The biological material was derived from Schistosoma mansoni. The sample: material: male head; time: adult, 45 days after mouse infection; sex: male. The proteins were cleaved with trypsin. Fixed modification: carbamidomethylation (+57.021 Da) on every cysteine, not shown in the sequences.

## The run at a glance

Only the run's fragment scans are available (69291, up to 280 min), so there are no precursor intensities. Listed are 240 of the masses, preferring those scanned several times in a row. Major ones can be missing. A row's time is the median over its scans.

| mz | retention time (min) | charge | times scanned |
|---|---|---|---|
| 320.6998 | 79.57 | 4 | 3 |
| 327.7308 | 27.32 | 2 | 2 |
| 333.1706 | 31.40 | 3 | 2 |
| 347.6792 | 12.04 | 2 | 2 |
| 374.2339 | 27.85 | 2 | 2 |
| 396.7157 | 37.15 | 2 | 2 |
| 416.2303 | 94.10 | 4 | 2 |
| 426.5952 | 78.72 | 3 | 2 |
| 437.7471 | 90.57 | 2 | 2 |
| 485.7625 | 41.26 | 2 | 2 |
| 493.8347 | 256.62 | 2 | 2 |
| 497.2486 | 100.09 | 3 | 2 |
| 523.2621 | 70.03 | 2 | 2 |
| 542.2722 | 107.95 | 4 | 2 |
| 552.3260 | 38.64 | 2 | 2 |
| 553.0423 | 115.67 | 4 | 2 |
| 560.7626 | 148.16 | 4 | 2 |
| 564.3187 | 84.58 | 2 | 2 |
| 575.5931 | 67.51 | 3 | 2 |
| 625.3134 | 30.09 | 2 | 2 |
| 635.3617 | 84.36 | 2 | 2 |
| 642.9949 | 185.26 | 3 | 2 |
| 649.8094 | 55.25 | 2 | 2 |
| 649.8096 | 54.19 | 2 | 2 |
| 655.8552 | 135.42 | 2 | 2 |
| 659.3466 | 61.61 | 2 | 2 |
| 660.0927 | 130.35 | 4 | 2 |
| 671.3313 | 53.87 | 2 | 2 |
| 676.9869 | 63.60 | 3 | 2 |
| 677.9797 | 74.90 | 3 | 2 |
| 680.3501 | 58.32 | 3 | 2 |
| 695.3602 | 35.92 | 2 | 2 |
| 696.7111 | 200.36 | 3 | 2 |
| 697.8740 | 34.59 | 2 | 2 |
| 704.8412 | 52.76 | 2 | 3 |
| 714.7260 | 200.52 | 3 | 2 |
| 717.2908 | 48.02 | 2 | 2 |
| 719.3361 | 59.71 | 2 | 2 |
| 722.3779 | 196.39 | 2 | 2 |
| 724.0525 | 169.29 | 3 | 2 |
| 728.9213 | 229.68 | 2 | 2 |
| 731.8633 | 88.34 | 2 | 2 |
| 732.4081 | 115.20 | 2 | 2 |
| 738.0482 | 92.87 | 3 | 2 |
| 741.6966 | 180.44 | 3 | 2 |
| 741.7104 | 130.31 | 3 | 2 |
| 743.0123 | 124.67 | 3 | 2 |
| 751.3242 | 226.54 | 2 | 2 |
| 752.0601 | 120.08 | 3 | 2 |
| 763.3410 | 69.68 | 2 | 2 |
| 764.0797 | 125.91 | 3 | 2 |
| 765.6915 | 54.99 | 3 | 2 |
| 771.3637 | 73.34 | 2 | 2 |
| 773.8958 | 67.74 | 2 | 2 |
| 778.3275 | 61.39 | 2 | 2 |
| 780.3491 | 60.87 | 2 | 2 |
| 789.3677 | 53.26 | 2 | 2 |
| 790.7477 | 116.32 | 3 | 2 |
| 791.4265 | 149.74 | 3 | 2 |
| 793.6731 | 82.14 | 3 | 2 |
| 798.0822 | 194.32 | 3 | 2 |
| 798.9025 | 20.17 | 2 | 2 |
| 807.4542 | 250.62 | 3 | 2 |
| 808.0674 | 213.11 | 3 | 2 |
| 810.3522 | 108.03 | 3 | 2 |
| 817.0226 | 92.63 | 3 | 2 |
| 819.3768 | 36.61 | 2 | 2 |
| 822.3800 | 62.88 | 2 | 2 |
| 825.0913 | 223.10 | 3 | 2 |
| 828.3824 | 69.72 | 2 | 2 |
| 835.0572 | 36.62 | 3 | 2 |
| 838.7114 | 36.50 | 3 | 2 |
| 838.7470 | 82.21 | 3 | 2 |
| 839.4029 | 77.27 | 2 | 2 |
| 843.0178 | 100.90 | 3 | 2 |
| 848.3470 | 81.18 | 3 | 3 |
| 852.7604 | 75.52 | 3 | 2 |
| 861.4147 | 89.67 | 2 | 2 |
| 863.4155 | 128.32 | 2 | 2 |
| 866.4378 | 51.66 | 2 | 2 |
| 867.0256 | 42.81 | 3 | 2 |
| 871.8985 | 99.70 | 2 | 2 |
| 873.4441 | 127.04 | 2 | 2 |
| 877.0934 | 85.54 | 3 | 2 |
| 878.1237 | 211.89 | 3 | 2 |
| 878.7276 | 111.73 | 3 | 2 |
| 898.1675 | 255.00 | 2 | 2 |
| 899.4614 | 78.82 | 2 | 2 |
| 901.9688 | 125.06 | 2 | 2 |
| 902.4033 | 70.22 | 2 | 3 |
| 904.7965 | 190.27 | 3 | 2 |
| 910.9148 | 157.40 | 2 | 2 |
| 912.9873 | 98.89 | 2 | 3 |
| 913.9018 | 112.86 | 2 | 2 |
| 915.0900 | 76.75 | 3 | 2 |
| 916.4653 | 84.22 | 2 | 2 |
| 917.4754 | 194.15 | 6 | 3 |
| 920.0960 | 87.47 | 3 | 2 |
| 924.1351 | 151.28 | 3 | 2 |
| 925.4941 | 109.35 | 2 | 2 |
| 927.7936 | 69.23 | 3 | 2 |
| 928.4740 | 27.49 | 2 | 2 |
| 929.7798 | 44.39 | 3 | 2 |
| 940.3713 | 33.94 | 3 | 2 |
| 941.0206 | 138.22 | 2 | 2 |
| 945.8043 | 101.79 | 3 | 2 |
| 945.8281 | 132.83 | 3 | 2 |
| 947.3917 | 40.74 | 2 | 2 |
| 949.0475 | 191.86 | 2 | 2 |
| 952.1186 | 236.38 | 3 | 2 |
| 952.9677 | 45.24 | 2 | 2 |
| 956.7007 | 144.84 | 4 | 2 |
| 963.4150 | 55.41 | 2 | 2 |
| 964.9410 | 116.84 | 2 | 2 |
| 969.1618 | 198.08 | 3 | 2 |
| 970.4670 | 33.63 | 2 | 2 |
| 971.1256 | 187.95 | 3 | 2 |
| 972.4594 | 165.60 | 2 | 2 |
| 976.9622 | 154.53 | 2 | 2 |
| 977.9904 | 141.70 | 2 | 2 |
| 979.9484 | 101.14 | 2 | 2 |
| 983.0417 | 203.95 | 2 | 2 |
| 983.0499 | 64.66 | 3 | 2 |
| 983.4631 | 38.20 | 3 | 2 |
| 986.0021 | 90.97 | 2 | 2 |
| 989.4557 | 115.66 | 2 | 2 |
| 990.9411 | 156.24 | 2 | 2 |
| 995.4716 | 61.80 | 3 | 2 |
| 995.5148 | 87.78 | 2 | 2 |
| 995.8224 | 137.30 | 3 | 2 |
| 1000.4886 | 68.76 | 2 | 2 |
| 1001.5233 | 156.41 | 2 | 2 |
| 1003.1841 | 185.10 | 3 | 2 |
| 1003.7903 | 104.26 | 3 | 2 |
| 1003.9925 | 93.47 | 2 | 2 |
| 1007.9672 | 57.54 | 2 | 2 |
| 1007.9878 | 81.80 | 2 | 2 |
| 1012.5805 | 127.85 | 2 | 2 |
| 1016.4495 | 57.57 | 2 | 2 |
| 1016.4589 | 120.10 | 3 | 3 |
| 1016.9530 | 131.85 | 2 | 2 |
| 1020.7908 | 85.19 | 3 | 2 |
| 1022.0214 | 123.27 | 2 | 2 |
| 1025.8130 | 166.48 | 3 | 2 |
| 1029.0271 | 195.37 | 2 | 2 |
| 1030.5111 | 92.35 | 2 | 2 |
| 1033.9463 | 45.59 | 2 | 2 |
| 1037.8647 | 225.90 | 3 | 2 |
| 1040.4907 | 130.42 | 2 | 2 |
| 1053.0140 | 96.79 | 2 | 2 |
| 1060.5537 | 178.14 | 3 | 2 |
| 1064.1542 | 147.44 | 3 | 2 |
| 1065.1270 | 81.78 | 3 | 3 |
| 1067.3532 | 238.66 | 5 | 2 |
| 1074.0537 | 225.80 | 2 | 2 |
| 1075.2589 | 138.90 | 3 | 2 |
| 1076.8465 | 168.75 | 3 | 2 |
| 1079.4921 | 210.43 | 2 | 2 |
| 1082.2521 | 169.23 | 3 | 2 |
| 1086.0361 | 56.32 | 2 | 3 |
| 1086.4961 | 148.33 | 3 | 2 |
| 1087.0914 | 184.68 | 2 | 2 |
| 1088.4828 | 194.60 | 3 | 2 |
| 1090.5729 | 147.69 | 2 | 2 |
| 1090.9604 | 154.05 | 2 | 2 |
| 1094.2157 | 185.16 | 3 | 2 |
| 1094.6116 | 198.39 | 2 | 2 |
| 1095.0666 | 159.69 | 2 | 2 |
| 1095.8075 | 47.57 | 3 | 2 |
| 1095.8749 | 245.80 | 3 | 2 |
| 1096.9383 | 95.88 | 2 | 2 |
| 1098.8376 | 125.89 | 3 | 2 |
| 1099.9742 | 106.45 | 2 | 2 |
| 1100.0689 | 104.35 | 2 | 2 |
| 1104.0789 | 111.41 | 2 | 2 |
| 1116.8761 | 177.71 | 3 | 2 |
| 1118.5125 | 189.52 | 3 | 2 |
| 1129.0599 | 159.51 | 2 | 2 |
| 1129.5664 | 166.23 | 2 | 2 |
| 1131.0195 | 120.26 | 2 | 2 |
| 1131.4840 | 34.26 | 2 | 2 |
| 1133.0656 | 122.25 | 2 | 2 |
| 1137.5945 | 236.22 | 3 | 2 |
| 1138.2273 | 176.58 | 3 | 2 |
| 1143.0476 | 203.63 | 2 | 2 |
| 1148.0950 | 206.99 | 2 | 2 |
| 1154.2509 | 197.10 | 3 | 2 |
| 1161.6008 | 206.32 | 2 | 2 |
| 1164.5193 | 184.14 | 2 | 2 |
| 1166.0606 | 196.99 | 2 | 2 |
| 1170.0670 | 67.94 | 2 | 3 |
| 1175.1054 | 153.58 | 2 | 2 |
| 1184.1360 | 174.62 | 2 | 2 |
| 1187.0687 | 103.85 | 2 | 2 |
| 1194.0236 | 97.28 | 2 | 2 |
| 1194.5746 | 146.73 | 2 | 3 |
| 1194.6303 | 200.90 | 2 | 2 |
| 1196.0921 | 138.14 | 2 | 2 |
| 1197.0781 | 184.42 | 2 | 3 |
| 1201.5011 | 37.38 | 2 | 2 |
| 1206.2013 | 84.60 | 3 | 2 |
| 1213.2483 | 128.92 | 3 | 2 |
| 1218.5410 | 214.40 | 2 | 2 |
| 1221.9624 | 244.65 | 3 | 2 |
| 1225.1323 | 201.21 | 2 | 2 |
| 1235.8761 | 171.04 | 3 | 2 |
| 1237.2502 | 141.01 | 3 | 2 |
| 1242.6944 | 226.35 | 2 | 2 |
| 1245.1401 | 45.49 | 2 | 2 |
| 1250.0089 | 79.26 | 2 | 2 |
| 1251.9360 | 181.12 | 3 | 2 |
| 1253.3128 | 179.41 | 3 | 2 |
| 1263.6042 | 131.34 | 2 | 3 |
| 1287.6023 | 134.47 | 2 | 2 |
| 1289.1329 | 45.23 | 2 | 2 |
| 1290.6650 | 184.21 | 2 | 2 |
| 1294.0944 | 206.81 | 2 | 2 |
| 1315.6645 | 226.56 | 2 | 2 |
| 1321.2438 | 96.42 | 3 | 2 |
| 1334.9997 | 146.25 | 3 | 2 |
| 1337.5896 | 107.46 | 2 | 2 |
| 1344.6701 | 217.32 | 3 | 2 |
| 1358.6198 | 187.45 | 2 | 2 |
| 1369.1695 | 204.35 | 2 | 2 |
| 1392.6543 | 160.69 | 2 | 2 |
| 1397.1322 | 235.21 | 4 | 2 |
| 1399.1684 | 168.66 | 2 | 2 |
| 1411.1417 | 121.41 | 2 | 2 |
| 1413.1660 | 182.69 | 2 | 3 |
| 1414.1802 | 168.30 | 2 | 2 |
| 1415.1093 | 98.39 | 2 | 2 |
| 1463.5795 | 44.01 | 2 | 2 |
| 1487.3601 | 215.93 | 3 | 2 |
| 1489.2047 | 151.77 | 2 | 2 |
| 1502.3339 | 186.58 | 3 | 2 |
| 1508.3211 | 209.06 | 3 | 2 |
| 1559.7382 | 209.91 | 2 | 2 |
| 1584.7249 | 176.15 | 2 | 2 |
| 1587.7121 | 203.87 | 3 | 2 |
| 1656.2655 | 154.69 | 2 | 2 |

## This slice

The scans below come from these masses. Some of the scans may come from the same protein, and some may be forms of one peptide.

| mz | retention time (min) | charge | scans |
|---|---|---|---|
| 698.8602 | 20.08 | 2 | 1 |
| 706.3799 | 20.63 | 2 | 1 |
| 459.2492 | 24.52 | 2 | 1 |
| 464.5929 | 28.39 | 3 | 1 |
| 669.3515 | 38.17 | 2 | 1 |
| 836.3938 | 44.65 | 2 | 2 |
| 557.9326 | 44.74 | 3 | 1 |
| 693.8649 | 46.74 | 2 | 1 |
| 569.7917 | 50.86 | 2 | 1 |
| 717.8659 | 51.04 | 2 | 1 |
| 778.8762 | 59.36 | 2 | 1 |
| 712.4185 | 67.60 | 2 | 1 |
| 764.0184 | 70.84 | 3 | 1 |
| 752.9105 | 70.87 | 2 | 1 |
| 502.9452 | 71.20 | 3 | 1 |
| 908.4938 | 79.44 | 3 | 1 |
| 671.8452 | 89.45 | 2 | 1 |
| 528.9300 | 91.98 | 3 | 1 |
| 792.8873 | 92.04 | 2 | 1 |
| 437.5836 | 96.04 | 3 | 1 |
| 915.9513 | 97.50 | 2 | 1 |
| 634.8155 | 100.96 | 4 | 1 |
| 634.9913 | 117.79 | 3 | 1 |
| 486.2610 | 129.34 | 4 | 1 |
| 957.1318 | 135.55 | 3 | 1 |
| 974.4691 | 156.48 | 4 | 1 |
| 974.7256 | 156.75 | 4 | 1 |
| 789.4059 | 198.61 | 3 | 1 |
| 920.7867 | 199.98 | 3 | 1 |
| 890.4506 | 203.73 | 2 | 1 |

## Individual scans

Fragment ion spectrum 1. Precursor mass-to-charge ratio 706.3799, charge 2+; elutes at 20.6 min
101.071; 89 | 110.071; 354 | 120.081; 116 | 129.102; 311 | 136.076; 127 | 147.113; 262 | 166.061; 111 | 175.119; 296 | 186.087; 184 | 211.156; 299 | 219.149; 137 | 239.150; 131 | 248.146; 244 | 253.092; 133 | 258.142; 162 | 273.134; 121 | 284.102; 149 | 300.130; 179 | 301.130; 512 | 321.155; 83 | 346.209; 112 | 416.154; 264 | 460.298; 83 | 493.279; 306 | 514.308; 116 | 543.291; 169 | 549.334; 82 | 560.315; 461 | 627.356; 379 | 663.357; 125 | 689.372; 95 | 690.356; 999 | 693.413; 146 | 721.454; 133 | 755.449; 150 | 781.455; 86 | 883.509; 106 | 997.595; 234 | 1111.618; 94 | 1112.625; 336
Hits: {"YHDLQKPLNQR": "90%"}
From: Spectrin alpha chain (A0A5K4F8H0)
Peaks accounted for: 175.119 = y1 +R, 627.356 = y5, 755.449 = y6 +K, 883.509 = y7 +Q, 1111.618 = y9 +DL, 301.130 = b2 +YH, 416.154 = b3 +D, 273.134 = a2, 101.071 = immonium Q, 110.071 = immonium H, 136.076 = immonium Y

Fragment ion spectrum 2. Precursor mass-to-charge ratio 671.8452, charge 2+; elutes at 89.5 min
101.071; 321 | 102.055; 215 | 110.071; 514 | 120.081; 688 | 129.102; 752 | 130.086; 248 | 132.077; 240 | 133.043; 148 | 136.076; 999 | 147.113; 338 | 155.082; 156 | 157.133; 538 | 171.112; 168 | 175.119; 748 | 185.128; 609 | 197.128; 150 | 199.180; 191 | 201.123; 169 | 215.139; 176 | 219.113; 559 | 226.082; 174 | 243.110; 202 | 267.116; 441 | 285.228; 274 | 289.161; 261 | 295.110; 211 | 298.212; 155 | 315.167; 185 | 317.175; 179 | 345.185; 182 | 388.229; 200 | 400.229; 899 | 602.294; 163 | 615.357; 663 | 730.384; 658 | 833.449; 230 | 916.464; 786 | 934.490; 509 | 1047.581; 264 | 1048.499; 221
Hits: {"LANQWDNLVNR": "99%"}
From: Spectrin alpha chain (A0A5K4F8H0)
Peaks accounted for: 175.119 = y1 +R, 289.161 = y2 +N, 388.229 = y3 +V, 615.357 = y5 +NL, 730.384 = y6 +D, 916.464 = y7 +W, 185.128 = b2 +LA, 157.133 = a2, 101.071 = immonium Q

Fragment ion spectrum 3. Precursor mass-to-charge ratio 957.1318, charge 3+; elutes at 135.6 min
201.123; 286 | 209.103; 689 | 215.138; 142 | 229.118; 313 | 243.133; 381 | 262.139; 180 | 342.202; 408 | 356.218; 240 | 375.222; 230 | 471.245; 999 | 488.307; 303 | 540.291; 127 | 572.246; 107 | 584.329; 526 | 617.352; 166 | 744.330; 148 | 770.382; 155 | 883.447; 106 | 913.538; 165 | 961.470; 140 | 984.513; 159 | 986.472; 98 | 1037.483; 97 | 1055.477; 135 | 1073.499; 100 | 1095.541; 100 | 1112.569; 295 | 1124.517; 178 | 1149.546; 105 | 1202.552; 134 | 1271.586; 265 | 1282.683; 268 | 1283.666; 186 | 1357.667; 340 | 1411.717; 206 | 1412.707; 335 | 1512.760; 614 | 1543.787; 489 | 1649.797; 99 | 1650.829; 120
Hits: {"HATFDTALESFHTEGIQTITELHDR": "99%"}
From: Spectrin alpha chain (A0A5K4F8H0)
Peaks accounted for: 540.291 = y4, 770.382 = y6 +TE, 883.447 = y7 +I, 984.513 = y8 +T, 1112.569 = y9 +Q, 1282.683 = y11 +GI, 1411.717 = y12 +E, 1512.760 = y13 +T, 1649.797 = y14 +H, 209.103 = b2 +HA, 572.246 = b5 +TFD, 744.330 = b7 +TA, 986.472 = b9 +LE, 1073.499 = b10 +S, 262.139 = y4-NH3++, 1095.541 = y9-NH3, 1357.667 = y24-H2O++, 1055.477 = b10-H2O, 1202.552 = b11-H2O, 215.138 = TI internal, 243.133 = LE internal

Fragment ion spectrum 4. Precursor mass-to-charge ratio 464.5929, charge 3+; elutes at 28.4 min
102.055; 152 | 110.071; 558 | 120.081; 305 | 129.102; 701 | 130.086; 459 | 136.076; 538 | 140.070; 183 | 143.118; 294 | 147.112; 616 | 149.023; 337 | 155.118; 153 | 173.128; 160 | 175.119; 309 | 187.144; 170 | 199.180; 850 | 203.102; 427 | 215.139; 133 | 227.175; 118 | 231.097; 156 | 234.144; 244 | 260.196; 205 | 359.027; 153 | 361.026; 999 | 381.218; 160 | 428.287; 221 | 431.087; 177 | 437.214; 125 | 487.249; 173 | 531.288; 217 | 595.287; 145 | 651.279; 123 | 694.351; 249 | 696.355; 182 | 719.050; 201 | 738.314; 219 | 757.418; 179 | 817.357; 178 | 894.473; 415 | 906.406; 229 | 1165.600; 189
Hits: {"LIAAEHNQSPAIK": "99%"}
From: Spectrin alpha chain (A0A5K4F8H0)
Peaks accounted for: 147.112 = y1 +K, 260.196 = y2 +I, 428.287 = y4 +PA, 757.418 = y7 +NQS, 894.473 = y8 +H, 1165.600 = y11 +AAE, 227.175 = b2 +LI, 129.102 = y1-H2O, 130.086 = y1-NH3, 199.180 = a2, 102.055 = immonium E, 110.071 = immonium H

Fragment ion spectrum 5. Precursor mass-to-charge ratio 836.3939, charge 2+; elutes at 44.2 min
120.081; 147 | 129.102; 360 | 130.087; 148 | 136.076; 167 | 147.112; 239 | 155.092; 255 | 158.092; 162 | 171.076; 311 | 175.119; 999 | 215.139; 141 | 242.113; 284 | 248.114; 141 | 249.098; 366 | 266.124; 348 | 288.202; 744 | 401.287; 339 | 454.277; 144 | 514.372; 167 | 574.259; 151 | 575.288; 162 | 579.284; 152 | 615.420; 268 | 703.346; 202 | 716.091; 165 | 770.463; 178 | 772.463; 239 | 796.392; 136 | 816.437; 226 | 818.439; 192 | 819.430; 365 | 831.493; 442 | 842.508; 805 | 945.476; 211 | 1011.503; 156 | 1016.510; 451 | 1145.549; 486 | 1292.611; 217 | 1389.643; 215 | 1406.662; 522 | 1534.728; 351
Hits: {"HQNFEAEIQANQSR": "99%"}
From: Spectrin alpha chain (A0A5K4F8H0)
Peaks accounted for: 175.119 = y1 +R, 575.288 = y5, 703.346 = y6 +Q, 816.437 = y7 +I, 945.476 = y8 +E, 1016.510 = y9 +A, 1145.549 = y10 +E, 1292.611 = y11 +F, 1406.662 = y12 +N, 1534.728 = y13 +Q, 266.124 = b2 +HQ, 158.092 = y1-NH3, 1389.643 = y12-NH3, 248.114 = b2-H2O, 249.098 = b2-NH3, 120.081 = immonium F

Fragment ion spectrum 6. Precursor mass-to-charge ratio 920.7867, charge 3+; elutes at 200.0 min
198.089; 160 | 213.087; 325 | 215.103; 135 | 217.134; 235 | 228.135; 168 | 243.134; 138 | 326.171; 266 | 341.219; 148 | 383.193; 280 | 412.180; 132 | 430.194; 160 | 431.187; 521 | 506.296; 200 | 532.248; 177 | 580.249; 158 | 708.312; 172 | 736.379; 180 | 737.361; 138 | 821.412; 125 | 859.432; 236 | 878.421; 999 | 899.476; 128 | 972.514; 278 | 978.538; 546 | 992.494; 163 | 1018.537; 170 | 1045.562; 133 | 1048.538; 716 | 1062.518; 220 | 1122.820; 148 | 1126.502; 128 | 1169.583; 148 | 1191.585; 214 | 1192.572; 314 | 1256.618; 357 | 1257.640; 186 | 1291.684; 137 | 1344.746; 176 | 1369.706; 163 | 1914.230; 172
Hits: {"HNALLADIEAYGSTIEALGIQASSCR": "60%"}
From: Spectrin alpha chain (A0A5K4F8H0), if the peptide is right
Peaks accounted for: 580.249 = y5, 708.312 = y6 +Q, 878.421 = y8 +GI, 1062.518 = y10 +AL, 1191.585 = y11 +E, 1048.538 = b10, 1018.537 = b20-NH3++

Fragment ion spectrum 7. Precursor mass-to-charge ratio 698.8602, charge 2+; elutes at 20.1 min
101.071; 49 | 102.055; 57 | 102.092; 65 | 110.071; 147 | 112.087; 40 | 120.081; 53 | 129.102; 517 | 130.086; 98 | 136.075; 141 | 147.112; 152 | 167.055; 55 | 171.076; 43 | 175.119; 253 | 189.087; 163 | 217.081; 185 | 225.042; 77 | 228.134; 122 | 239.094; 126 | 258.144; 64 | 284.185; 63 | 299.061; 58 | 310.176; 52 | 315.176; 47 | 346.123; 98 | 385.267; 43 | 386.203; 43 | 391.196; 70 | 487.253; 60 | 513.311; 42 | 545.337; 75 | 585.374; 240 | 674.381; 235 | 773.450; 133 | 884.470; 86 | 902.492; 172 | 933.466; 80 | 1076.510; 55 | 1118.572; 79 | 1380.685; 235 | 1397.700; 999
Hits: {"KKVDEFVM[+15.9949]EQK": "60%"}
From: Spectrin alpha chain (A0A5K4F8H0), if the peptide is right
Peaks accounted for: 147.112 = y1 +K, 129.102 = y1-H2O, 130.086 = y1-NH3, 258.144 = y2-NH3, 386.203 = y3-H2O, 487.253 = y4-CH4SO, 101.071 = immonium Q, 102.055 = immonium E, 120.081 = immonium F

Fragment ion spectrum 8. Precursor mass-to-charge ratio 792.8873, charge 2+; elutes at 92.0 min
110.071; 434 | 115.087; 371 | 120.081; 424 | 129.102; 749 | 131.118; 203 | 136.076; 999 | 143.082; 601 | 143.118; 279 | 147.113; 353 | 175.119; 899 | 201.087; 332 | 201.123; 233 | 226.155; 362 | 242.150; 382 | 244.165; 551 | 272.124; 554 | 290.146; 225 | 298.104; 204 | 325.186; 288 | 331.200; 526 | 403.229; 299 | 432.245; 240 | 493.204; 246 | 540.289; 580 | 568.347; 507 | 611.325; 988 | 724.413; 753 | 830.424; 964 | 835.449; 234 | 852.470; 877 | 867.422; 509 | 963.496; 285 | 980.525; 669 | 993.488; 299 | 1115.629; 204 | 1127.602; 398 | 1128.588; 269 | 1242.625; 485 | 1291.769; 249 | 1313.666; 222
Hits: {"AAEADFQQLAHLDR": "90%"}
From: Spectrin alpha chain (A0A5K4F8H0)
Peaks accounted for: 175.119 = y1 +R, 290.146 = y2 +D, 403.229 = y3 +L, 540.289 = y4 +H, 611.325 = y5 +A, 724.413 = y6 +L, 852.470 = y7 +Q, 980.525 = y8 +Q, 1127.602 = y9 +F, 1242.625 = y10 +D, 1313.666 = y11 +A, 143.082 = b2 +AA, 272.124 = b3 +E, 835.449 = y7-NH3, 963.496 = y8-NH3, 115.087 = a2, 201.087 = AE internal, 242.150 = QL internal, 110.071 = immonium H, 120.081 = immonium F

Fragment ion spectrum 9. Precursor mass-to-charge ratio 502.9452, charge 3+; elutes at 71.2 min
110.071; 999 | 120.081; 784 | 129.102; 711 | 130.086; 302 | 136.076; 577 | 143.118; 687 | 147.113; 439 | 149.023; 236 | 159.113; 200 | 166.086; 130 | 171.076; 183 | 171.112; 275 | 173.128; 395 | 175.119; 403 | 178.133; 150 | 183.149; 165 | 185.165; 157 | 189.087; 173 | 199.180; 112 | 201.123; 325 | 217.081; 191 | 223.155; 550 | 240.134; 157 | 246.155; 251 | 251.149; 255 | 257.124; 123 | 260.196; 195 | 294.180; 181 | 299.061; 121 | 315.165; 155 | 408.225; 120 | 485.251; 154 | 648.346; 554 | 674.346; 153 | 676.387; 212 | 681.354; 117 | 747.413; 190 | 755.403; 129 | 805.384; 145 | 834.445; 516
Hits: unknown

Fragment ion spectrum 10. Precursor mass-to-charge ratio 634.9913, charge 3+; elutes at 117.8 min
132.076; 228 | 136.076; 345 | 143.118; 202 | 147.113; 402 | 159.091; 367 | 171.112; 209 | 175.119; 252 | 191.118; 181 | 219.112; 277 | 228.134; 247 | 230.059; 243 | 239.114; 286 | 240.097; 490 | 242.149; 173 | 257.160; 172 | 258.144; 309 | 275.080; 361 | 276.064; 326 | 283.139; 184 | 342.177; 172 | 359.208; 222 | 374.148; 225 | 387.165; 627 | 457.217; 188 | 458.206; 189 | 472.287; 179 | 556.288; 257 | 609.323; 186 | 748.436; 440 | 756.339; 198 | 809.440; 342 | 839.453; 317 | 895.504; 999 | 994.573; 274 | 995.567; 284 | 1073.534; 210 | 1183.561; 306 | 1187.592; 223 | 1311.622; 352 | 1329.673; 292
Hits: {"QQFAVAANSFHQWLQK": "90%"}
From: Spectrin alpha chain (A0A5K4F8H0)
Peaks accounted for: 147.113 = y1 +K, 839.453 = y6, 1073.534 = y8 +SF, 1187.592 = y9 +N, 1329.673 = y11 +AA, 257.160 = y2-H2O, 258.144 = y2-NH3, 239.114 = b2-H2O, 240.097 = b2-NH3, 387.165 = b3-NH3, 457.217 = b4-H2O, 458.206 = b4-NH3, 556.288 = b5-H2O, 1183.561 = b11-H2O, 1311.622 = b12-H2O, 143.118 = AV-CO internal, 171.112 = AV internal, 191.118 = FA-CO internal, 219.112 = FA internal, 242.149 = LQ internal, 159.091 = immonium W
Probably co-isolated: NCVFLYLPSR [z=2] - 175.119 = y1, 275.080 = b2, 374.148 = b3, 472.287 = y4, 748.436 = y6, 895.504 = y7, 994.573 = y8

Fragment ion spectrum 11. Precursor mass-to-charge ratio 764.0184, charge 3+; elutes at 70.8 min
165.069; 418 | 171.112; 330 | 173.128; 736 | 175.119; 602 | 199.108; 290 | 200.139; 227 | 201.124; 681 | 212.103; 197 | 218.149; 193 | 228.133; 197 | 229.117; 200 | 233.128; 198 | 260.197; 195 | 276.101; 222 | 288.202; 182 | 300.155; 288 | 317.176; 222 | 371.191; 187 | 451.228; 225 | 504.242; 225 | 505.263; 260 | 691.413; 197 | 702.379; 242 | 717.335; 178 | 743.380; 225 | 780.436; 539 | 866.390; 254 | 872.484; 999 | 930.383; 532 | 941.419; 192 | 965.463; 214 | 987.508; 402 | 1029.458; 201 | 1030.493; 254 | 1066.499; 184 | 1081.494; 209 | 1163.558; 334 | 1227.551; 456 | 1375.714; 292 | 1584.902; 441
Hits: {"M[+15.9949]QFTM[+15.9949]DEPYKDPTTNIQAK": "90%"}
From: Spectrin alpha chain (A0A5K4F8H0)
Peaks accounted for: 218.149 = y2 +AK, 872.484 = y8, 987.508 = y9 +D, 1375.714 = y12 +PYK, 276.101 = b2 +M[+15.9949]Q, 200.139 = y2-H2O, 201.124 = y2-NH3, 212.103 = b2-CH4SO, 300.155 = PTT internal, 504.242 = PYKD internal

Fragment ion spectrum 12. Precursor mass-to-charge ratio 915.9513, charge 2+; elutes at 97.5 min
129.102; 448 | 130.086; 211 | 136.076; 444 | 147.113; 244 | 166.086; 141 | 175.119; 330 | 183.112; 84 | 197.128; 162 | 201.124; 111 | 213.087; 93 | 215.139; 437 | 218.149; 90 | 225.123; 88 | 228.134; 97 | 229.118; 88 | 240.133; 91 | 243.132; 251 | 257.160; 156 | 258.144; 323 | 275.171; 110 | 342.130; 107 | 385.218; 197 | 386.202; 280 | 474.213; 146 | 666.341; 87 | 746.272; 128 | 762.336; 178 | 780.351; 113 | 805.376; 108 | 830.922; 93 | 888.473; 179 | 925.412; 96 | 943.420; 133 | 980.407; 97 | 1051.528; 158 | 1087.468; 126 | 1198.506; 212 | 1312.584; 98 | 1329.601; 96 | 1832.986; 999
Hits: {"ELLDN[+0.9840]GHYASDIVQQK": "85%"}
From: Spectrin alpha chain (A0A5K4F8H0)
Peaks accounted for: 147.113 = y1 +K, 275.171 = y2 +Q, 888.473 = y8, 1051.528 = y9 +Y, 243.132 = b2 +EL, 780.351 = b7, 943.420 = b8 +Y, 1329.601 = b12, 129.102 = y1-H2O, 130.086 = y1-NH3, 257.160 = y2-H2O, 258.144 = y2-NH3, 385.218 = y3-H2O, 386.202 = y3-NH3, 225.123 = b2-H2O, 762.336 = b7-H2O, 925.412 = b8-H2O, 1198.506 = b11-H2O, 1312.584 = b12-NH3, 215.139 = a2, 201.124 = LD-CO internal, 228.134 = VQ internal, 229.118 = LD internal, 136.076 = immonium Y

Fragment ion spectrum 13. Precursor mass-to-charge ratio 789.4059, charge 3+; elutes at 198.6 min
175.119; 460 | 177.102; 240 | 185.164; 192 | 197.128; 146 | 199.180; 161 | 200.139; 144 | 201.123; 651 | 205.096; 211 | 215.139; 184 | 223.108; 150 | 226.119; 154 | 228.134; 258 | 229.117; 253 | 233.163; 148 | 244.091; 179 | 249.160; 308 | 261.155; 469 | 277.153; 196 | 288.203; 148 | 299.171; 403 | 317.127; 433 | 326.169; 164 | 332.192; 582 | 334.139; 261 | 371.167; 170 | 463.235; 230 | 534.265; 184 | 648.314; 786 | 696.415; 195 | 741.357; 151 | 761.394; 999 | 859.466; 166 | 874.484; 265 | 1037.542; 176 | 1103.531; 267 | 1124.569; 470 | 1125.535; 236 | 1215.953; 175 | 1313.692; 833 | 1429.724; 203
Hits: {"LKIDQLDETWSYLINAMANK": "90%"}
From: Spectrin alpha chain (A0A5K4F8H0)
Peaks accounted for: 261.155 = y2 +NK, 332.192 = y3 +A, 463.235 = y4 +M, 534.265 = y5 +A, 648.314 = y6 +N, 761.394 = y7 +I, 874.484 = y8 +L, 1037.542 = y9 +Y, 1124.569 = y10 +S, 299.171 = INA internal, 317.127 = NAM internal

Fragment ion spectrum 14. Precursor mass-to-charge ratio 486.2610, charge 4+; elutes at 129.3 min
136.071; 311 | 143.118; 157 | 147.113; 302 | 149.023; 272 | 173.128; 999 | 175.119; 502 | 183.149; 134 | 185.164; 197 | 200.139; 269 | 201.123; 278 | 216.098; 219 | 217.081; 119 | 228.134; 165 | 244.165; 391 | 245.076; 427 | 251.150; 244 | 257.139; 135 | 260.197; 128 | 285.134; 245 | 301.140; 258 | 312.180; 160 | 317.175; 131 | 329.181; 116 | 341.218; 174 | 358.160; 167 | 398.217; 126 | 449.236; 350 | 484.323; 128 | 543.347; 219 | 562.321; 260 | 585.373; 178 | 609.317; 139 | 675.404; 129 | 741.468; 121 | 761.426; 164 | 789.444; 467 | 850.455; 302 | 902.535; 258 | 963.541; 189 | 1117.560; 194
Hits: {"VTNLLHFPLDHTFYPK": "90%"}
From: 5'-nucleotidase domain-containing protein 3 (A0A5K4FCK7)
Peaks accounted for: 147.113 = y1 +K, 244.165 = y2 +P, 1117.560 = y9, 201.123 = b2 +VT, 173.128 = a2, 329.181 = TNL internal, 341.218 = NLL internal, 398.217 = LHF internal

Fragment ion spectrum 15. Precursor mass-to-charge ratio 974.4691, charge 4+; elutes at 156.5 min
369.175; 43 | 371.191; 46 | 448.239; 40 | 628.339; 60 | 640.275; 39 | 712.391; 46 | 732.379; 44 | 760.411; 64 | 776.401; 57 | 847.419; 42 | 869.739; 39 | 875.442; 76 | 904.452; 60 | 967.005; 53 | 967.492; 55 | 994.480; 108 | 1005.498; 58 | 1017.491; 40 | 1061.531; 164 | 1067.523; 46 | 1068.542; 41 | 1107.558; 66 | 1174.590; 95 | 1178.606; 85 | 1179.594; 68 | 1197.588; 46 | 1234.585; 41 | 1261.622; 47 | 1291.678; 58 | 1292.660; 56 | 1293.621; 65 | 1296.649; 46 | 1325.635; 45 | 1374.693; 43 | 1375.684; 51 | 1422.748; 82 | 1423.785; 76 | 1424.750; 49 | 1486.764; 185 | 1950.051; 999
Hits: {"AADLVQIHPQDAEAICTHQEEINHLWDGLAATAEK": "60%"}
From: Spectrin alpha chain (A0A5K4F8H0), if the peptide is right
Peaks accounted for: 448.239 = y4, 760.411 = y8, 875.442 = y9 +D, 1061.531 = y10 +W, 1174.590 = y11 +L, 371.191 = b4

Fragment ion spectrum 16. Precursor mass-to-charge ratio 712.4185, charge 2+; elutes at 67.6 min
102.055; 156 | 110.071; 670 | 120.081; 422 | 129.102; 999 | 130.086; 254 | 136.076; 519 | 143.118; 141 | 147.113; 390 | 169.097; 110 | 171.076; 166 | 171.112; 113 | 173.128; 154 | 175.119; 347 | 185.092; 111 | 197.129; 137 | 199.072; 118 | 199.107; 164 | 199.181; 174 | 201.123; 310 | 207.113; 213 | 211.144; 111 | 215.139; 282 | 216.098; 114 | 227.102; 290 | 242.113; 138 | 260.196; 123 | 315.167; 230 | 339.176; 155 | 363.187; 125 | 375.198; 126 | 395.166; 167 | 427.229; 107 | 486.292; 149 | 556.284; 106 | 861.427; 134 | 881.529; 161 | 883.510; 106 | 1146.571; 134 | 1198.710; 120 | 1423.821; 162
Hits: {"KGEILTLLASNHK": "90%"}
From: Spectrin alpha chain (A0A5K4F8H0)
Peaks accounted for: 147.113 = y1 +K, 556.284 = y5, 883.510 = y8 +TLL, 315.167 = b3 +KGE, 129.102 = y1-H2O, 130.086 = y1-NH3, 169.097 = b2-NH3, 1423.821 = p, 102.055 = immonium E, 110.071 = immonium H

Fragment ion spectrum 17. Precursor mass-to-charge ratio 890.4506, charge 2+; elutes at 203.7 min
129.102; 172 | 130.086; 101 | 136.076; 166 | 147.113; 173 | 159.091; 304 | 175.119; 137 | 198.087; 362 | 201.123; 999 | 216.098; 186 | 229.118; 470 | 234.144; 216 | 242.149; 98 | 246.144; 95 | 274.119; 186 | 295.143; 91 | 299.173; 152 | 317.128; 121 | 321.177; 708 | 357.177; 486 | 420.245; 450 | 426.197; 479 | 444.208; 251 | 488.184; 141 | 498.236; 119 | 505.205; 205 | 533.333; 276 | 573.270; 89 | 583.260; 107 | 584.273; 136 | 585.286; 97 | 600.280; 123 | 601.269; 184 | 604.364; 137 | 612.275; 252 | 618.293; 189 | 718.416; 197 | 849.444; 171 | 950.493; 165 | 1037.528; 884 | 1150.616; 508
Hits: {"DLQSWISTMNALVSSK": "99%"}
From: Spectrin alpha chain (A0A5K4F8H0)
Peaks accounted for: 147.113 = y1 +K, 234.144 = y2 +S, 321.177 = y3 +S, 420.245 = y4 +V, 533.333 = y5 +L, 604.364 = y6 +A, 718.416 = y7 +N, 849.444 = y8 +M, 950.493 = y9 +T, 1037.528 = y10 +S, 1150.616 = y11 +I, 229.118 = b2 +DL, 357.177 = b3 +Q, 444.208 = b4 +S, 129.102 = y1-H2O, 130.086 = y1-NH3, 426.197 = b4-H2O, 612.275 = b5-H2O, 201.123 = a2, 198.087 = QS-H2O internal, 216.098 = QS internal, 242.149 = LQ internal, 274.119 = SW internal, 299.173 = NAL internal, 317.128 = MNA internal, 159.091 = immonium W

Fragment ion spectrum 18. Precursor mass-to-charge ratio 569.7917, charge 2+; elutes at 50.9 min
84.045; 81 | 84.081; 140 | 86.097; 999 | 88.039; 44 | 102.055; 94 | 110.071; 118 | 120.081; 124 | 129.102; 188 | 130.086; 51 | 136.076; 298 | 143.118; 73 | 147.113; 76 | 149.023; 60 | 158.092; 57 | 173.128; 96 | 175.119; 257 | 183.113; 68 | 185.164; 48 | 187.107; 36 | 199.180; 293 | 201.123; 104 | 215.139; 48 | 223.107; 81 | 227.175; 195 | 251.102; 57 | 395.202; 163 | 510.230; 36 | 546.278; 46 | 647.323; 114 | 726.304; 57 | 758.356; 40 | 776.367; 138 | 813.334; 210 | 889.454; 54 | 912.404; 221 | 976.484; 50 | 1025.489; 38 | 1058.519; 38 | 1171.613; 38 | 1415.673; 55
Hits: {"ILVSSEDYGR": "99%"}
From: Spectrin alpha chain (A0A5K4F8H0)
Peaks accounted for: 175.119 = y1 +R, 395.202 = y3 +YG, 510.230 = y4 +D, 726.304 = y6 +SE, 813.334 = y7 +S, 912.404 = y8 +V, 1025.489 = y9 +L, 227.175 = b2 +IL, 158.092 = y1-NH3, 199.180 = a2, 187.107 = VS internal, 84.045 = immonium E-H2O, 86.097 = immonium L/I, 88.039 = immonium D, 102.055 = immonium E, 136.076 = immonium Y
Probably co-isolated: YSIETFSHR [z=2] - 251.102 = b2, 546.278 = y4, 647.323 = y5, 776.367 = y6, 889.454 = y7, 976.484 = y8

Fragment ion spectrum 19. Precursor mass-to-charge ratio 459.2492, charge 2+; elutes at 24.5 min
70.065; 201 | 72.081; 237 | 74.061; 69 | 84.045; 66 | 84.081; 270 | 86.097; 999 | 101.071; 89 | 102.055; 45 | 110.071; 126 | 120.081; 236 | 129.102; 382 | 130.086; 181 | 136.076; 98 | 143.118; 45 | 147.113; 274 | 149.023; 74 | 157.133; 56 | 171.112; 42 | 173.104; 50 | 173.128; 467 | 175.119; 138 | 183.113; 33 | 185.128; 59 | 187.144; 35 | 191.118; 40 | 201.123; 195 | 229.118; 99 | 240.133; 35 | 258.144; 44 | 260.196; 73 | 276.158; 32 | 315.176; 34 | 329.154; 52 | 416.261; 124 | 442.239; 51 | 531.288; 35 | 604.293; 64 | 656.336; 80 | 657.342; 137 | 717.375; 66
Hits: {"SLLAQEEK": "98%"}
From: Spectrin alpha chain (A0A5K4F8H0)
Peaks accounted for: 147.113 = y1 +K, 276.158 = y2 +E, 604.293 = y5 +AQE, 717.375 = y6 +L, 201.123 = b2 +SL, 129.102 = y1-H2O, 130.086 = y1-NH3, 258.144 = y2-H2O, 183.113 = b2-H2O, 173.128 = a2, 157.133 = LA-CO internal, 185.128 = LA internal, 84.045 = immonium E-H2O, 84.081 = immonium K-NH3, 86.097 = immonium L/I, 101.071 = immonium Q, 102.055 = immonium E

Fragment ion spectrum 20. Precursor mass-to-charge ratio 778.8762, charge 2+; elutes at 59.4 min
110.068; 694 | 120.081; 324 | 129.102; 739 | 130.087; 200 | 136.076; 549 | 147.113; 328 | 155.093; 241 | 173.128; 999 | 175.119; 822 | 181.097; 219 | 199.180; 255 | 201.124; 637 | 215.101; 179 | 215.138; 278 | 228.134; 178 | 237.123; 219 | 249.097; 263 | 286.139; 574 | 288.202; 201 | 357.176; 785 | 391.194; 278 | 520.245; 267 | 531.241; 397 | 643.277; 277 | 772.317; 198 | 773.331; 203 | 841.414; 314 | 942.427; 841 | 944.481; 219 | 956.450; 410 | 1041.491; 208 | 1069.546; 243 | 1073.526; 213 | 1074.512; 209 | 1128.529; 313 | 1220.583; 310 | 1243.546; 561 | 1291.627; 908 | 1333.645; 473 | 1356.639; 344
Hits: {"HQAFEAELAANAER": "90%"}
From: Spectrin alpha chain (A0A5K4F8H0)
Peaks accounted for: 175.119 = y1 +R, 944.481 = y9, 1073.526 = y10 +E, 1220.583 = y11 +F, 1291.627 = y12 +A, 249.097 = b2-NH3, 120.081 = immonium F

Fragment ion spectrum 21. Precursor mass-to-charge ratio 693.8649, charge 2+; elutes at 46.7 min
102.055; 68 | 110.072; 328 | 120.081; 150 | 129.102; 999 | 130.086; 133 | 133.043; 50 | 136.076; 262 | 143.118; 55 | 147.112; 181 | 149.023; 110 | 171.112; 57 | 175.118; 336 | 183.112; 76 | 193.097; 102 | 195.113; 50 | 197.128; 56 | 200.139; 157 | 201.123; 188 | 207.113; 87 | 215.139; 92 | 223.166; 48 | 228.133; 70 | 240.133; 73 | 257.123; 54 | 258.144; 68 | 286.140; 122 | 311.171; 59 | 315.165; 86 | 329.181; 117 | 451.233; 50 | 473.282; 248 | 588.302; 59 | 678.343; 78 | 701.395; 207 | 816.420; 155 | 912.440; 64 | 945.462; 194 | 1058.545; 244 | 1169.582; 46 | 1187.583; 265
Hits: {"AKELEDIDAVQR": "99%"}
From: Spectrin alpha chain (A0A5K4F8H0)
Peaks accounted for: 175.118 = y1 +R, 473.282 = y4 +AVQ, 701.395 = y6 +ID, 816.420 = y7 +D, 945.462 = y8 +E, 1058.545 = y9 +L, 1187.583 = y10 +E, 200.139 = b2 +AK, 329.181 = b3 +E, 1169.582 = y10-H2O, 183.112 = b2-NH3, 311.171 = b3-H2O, 286.140 = DAV internal, 102.055 = immonium E

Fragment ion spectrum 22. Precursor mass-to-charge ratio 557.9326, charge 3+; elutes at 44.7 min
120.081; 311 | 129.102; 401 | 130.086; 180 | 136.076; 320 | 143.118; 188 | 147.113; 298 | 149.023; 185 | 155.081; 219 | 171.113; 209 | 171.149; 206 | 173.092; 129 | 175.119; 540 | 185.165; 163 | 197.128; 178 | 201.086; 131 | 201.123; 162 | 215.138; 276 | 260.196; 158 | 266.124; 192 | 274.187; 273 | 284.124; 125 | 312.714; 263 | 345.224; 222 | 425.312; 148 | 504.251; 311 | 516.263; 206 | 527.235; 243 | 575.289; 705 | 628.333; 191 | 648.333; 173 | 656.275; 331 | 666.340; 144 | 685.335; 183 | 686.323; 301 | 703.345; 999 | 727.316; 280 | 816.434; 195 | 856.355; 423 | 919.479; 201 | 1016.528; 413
Same neutral mass as scan 5, in a different charge state. Recurring here: that scan's b2, y1, y5, y6 and y7.
Hits: {"HQNFEAEIQANQSR": "99%"}
From: Spectrin alpha chain (A0A5K4F8H0)
Peaks accounted for: 175.119 = y1 +R, 504.251 = y4 +NQS, 575.289 = y5 +A, 703.345 = y6 +Q, 816.434 = y7 +I, 266.124 = b2 +HQ, 527.235 = b4 +NF, 656.275 = b5 +E, 727.316 = b6 +A, 856.355 = b7 +E, 685.335 = y6-H2O, 686.323 = y6-NH3, 173.092 = EA-CO internal, 201.086 = EA internal, 120.081 = immonium F

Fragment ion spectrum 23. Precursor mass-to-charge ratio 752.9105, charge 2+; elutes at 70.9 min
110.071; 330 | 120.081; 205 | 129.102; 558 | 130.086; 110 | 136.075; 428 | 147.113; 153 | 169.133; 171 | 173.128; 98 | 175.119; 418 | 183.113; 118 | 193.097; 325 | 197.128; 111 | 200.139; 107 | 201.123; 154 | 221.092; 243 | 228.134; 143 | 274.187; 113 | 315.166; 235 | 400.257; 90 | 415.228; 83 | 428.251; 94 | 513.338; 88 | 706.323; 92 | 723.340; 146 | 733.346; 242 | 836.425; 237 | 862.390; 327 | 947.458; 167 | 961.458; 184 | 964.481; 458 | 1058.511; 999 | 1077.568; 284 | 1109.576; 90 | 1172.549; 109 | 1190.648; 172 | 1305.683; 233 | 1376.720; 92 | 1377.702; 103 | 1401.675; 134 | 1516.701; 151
Hits: {"KADLIQLQEQYR": "99%"}
From: Spectrin alpha chain (A0A5K4F8H0)
Peaks accounted for: 175.119 = y1 +R, 723.340 = y5, 836.425 = y6 +L, 964.481 = y7 +Q, 1077.568 = y8 +I, 1190.648 = y9 +L, 1305.683 = y10 +D, 1376.720 = y11 +A, 200.139 = b2 +KA, 315.166 = b3 +D, 428.251 = b4 +L, 706.323 = y5-NH3, 947.458 = y7-NH3, 183.113 = b2-NH3, 400.257 = a4, 136.075 = immonium Y

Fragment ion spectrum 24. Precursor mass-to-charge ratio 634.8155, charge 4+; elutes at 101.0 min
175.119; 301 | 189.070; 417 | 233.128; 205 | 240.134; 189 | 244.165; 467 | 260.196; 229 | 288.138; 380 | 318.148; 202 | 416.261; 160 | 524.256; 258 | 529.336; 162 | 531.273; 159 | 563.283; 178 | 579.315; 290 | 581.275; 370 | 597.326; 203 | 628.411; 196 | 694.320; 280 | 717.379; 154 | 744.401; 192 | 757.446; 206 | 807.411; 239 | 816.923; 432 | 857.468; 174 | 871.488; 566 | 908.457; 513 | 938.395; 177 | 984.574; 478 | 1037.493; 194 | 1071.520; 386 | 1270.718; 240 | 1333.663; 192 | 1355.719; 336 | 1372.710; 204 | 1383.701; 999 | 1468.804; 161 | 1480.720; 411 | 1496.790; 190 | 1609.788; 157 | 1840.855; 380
Hits: {"EKEPLVGSSEFGRDEDSTEALLK": "90%"}
From: Spectrin alpha chain (A0A5K4F8H0)
Peaks accounted for: 260.196 = y2 +LK, 1333.663 = y12, 1480.720 = y13 +F, 1609.788 = y14 +E, 1840.855 = y17 +GSS, 597.326 = b5, 240.134 = b2-H2O, 579.315 = b5-H2O

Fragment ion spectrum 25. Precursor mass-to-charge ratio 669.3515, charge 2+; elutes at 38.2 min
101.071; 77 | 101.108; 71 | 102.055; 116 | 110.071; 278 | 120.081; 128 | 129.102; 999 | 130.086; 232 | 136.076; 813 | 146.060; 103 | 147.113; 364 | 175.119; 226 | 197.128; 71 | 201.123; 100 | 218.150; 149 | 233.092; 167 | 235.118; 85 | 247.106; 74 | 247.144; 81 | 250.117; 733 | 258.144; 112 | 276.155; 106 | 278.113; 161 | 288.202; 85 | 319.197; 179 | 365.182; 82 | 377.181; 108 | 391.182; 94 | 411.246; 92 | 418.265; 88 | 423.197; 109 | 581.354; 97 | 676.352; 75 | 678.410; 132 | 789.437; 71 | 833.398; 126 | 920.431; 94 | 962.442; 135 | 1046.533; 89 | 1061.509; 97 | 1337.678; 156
Hits: {"KYEQLEEVTAK": "99%"}
From: Spectrin alpha chain (A0A5K4F8H0)
Peaks accounted for: 147.113 = y1 +K, 218.150 = y2 +A, 319.197 = y3 +T, 418.265 = y4 +V, 676.352 = y6 +EE, 789.437 = y7 +L, 1046.533 = y9 +EQ, 920.431 = b7, 129.102 = y1-H2O, 130.086 = y1-NH3, 201.123 = y2-NH3, 101.108 = a1, 101.071 = immonium Q, 102.055 = immonium E, 136.076 = immonium Y
Probably co-isolated: NYVETNNLDEK [z=2] - 276.155 = y2, 278.113 = b2, 377.181 = b3, 391.182 = y3, 833.398 = y7, 962.442 = y8, 1061.509 = y9

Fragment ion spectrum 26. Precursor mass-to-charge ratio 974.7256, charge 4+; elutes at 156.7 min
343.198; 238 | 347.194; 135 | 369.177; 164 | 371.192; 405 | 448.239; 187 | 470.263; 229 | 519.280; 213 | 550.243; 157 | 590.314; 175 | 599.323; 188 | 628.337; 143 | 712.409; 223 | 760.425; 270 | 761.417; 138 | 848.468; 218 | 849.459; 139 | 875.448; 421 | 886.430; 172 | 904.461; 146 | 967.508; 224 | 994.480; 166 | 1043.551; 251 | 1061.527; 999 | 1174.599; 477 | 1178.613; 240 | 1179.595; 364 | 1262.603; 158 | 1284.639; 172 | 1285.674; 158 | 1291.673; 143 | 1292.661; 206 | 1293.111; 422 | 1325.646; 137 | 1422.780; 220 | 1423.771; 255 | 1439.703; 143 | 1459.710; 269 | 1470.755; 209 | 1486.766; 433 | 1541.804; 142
Hits: {"AADLVQIHPQDAEAICTHQEEINHLWDGLAATAEK via the M+1 peak": "80%"}
From: Spectrin alpha chain (A0A5K4F8H0), if the peptide is right
Peaks accounted for: 347.194 = y3 +AEK, 448.239 = y4 +T, 519.280 = y5 +A, 590.314 = y6 +A, 760.425 = y8 +GL, 875.448 = y9 +D, 1061.527 = y10 +W, 1174.599 = y11 +L, 371.192 = b4, 470.263 = b5 +V, 848.468 = b8 +QIH, 1459.710 = b14, 343.198 = y7-H2O++

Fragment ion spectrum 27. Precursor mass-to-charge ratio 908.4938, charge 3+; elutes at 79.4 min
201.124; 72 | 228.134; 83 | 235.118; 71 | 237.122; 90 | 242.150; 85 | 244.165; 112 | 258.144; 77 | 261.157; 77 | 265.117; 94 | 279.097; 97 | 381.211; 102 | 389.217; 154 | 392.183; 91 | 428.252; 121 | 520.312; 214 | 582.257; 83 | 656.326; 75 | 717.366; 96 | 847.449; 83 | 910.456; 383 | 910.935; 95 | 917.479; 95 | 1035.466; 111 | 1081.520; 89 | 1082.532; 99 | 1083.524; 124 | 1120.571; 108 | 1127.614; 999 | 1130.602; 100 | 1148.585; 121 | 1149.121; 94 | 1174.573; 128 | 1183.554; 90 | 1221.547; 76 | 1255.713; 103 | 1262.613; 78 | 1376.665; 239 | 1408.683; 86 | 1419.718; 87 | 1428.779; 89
Hits: {"KVEAPVSDTQAGLATKPLTVASQQQR": "60%"}
From: Spectrin alpha chain (A0A5K4F8H0), if the peptide is right
Peaks accounted for: 717.366 = y6, 917.479 = y8 +TV, 1127.614 = y10 +PL, 1255.713 = y11 +K, 428.252 = b4, 847.449 = b17++, 910.456 = b9-NH3, 242.150 = AGL internal, 258.144 = VAS internal

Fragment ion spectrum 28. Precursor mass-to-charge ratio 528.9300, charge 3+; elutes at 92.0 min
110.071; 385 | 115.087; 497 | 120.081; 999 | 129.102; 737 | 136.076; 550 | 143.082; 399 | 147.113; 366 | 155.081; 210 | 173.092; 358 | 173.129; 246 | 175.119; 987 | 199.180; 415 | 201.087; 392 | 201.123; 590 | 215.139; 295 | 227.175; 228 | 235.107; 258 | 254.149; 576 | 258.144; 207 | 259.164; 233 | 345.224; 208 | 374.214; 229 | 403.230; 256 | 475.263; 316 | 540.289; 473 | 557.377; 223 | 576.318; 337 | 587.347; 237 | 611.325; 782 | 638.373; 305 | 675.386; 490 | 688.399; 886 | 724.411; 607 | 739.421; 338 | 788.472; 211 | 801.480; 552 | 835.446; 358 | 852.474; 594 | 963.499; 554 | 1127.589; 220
The same neutral mass as scan 8, at another charge and at about the same time. Recurring here: scan 8's b2, y1, y3, y4, y5, y6, y7 and y9.
Hits: {"AAEADFQQLAHLDR": "99%"}
From: Spectrin alpha chain (A0A5K4F8H0)
Peaks accounted for: 175.119 = y1 +R, 403.230 = y3 +LD, 540.289 = y4 +H, 611.325 = y5 +A, 724.411 = y6 +L, 852.474 = y7 +Q, 1127.589 = y9 +FQ, 143.082 = b2 +AA, 835.446 = y7-NH3, 963.499 = y8-NH3, 115.087 = a2, 173.092 = AE-CO internal, 201.087 = AE internal, 110.071 = immonium H, 120.081 = immonium F

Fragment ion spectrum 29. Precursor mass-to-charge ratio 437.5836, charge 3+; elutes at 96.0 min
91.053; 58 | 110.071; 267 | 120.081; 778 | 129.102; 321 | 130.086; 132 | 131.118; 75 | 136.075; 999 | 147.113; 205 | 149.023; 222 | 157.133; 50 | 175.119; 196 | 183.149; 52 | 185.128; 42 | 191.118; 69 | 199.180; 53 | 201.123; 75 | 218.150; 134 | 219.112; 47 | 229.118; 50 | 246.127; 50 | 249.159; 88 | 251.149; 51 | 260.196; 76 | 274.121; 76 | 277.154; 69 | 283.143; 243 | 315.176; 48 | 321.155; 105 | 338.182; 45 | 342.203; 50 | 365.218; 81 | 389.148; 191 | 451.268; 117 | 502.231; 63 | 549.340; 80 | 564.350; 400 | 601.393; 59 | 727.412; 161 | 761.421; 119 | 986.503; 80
Hits: no reliable match

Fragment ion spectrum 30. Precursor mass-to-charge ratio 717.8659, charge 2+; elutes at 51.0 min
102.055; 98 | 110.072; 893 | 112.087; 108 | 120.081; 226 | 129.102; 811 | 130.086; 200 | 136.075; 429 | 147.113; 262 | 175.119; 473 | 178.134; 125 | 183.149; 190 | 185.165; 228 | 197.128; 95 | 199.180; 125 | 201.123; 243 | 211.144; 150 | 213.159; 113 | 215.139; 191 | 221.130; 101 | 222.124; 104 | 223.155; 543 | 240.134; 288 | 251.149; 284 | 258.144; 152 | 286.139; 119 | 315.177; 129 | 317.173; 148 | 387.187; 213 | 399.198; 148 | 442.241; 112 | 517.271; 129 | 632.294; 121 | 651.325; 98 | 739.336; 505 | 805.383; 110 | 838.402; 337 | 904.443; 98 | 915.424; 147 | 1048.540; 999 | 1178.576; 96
Hits: {"EKEPLVGSSEFGR": "90%"}
From: Spectrin alpha chain (A0A5K4F8H0)
Peaks accounted for: 175.119 = y1 +R, 739.336 = y7, 838.402 = y8 +V, 1048.540 = y10 +PL, 258.144 = b2 +EK, 387.187 = b3 +E, 240.134 = b2-H2O, 102.055 = a1, 112.087 = immonium R-NH3, 120.081 = immonium F

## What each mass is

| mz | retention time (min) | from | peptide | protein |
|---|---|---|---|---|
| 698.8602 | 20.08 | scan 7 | KKVDEFVM[+15.9949]EQK (uncertain) | Spectrin alpha chain (A0A5K4F8H0), if the peptide is right |
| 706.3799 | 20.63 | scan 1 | YHDLQKPLNQR | Spectrin alpha chain (A0A5K4F8H0) |
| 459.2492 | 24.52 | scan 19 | SLLAQEEK | Spectrin alpha chain (A0A5K4F8H0) |
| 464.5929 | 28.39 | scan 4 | LIAAEHNQSPAIK | Spectrin alpha chain (A0A5K4F8H0) |
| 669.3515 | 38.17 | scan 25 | KYEQLEEVTAK | Spectrin alpha chain (A0A5K4F8H0) |
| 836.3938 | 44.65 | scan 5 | HQNFEAEIQANQSR | Spectrin alpha chain (A0A5K4F8H0) |
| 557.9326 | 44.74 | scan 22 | HQNFEAEIQANQSR | Spectrin alpha chain (A0A5K4F8H0) |
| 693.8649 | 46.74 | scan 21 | AKELEDIDAVQR | Spectrin alpha chain (A0A5K4F8H0) |
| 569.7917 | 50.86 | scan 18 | ILVSSEDYGR | Spectrin alpha chain (A0A5K4F8H0) |
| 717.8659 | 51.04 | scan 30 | EKEPLVGSSEFGR | Spectrin alpha chain (A0A5K4F8H0) |
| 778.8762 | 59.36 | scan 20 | HQAFEAELAANAER | Spectrin alpha chain (A0A5K4F8H0) |
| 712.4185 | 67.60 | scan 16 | KGEILTLLASNHK | Spectrin alpha chain (A0A5K4F8H0) |
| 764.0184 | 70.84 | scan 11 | M[+15.9949]QFTM[+15.9949]DEPYKDPTTNIQAK | Spectrin alpha chain (A0A5K4F8H0) |
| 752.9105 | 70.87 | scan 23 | KADLIQLQEQYR | Spectrin alpha chain (A0A5K4F8H0) |
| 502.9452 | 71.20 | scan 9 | unknown | - |
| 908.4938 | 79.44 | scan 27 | KVEAPVSDTQAGLATKPLTVASQQQR (uncertain) | Spectrin alpha chain (A0A5K4F8H0), if the peptide is right |
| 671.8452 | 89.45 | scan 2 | LANQWDNLVNR | Spectrin alpha chain (A0A5K4F8H0) |
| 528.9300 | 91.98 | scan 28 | AAEADFQQLAHLDR | Spectrin alpha chain (A0A5K4F8H0) |
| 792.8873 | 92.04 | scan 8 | AAEADFQQLAHLDR | Spectrin alpha chain (A0A5K4F8H0) |
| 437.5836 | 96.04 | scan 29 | unknown | - |
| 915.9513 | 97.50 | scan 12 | ELLDN[+0.9840]GHYASDIVQQK | Spectrin alpha chain (A0A5K4F8H0) |
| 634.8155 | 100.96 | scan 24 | EKEPLVGSSEFGRDEDSTEALLK | Spectrin alpha chain (A0A5K4F8H0) |
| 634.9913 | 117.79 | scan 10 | QQFAVAANSFHQWLQK | Spectrin alpha chain (A0A5K4F8H0) |
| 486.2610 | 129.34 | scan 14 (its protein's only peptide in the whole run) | VTNLLHFPLDHTFYPK | 5'-nucleotidase domain-containing protein 3 (A0A5K4FCK7) (rests on one peptide) |
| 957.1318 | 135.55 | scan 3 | HATFDTALESFHTEGIQTITELHDR | Spectrin alpha chain (A0A5K4F8H0) |
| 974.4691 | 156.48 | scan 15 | AADLVQIHPQDAEAICTHQEEINHLWDGLAATAEK (uncertain) | Spectrin alpha chain (A0A5K4F8H0), if the peptide is right |
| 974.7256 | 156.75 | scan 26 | AADLVQIHPQDAEAICTHQEEINHLWDGLAATAEK via the M+1 peak (uncertain) | Spectrin alpha chain (A0A5K4F8H0), if the peptide is right |
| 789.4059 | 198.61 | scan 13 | LKIDQLDETWSYLINAMANK | Spectrin alpha chain (A0A5K4F8H0) |
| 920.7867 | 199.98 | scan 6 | HNALLADIEAYGSTIEALGIQASSCR (uncertain) | Spectrin alpha chain (A0A5K4F8H0), if the peptide is right |
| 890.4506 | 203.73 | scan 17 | DLQSWISTMNALVSSK | Spectrin alpha chain (A0A5K4F8H0) |

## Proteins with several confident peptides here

- Scans 1, 2, 3, 4, 5, 8, 10, 11, 12, 13, 16, 17, 18, 19, 20, 21, 22, 23, 24, 25, 28 and 30: 20 peptides of Spectrin alpha chain (A0A5K4F8H0). These scans cover residues 517-524, 616-629, 653-672, 768-778, 910-932, 991-1003, 1161-1171, 1173-1184, 1297-1312, 1351-1366, 1516-1534, 1538-1551, 1582-1592, 1731-1740, 1965-2002, 2023-2034, 2089-2102 and 2155-2170 of its 2413 residues. Scans 6, 7, 15, 26 and 27 may belong here too.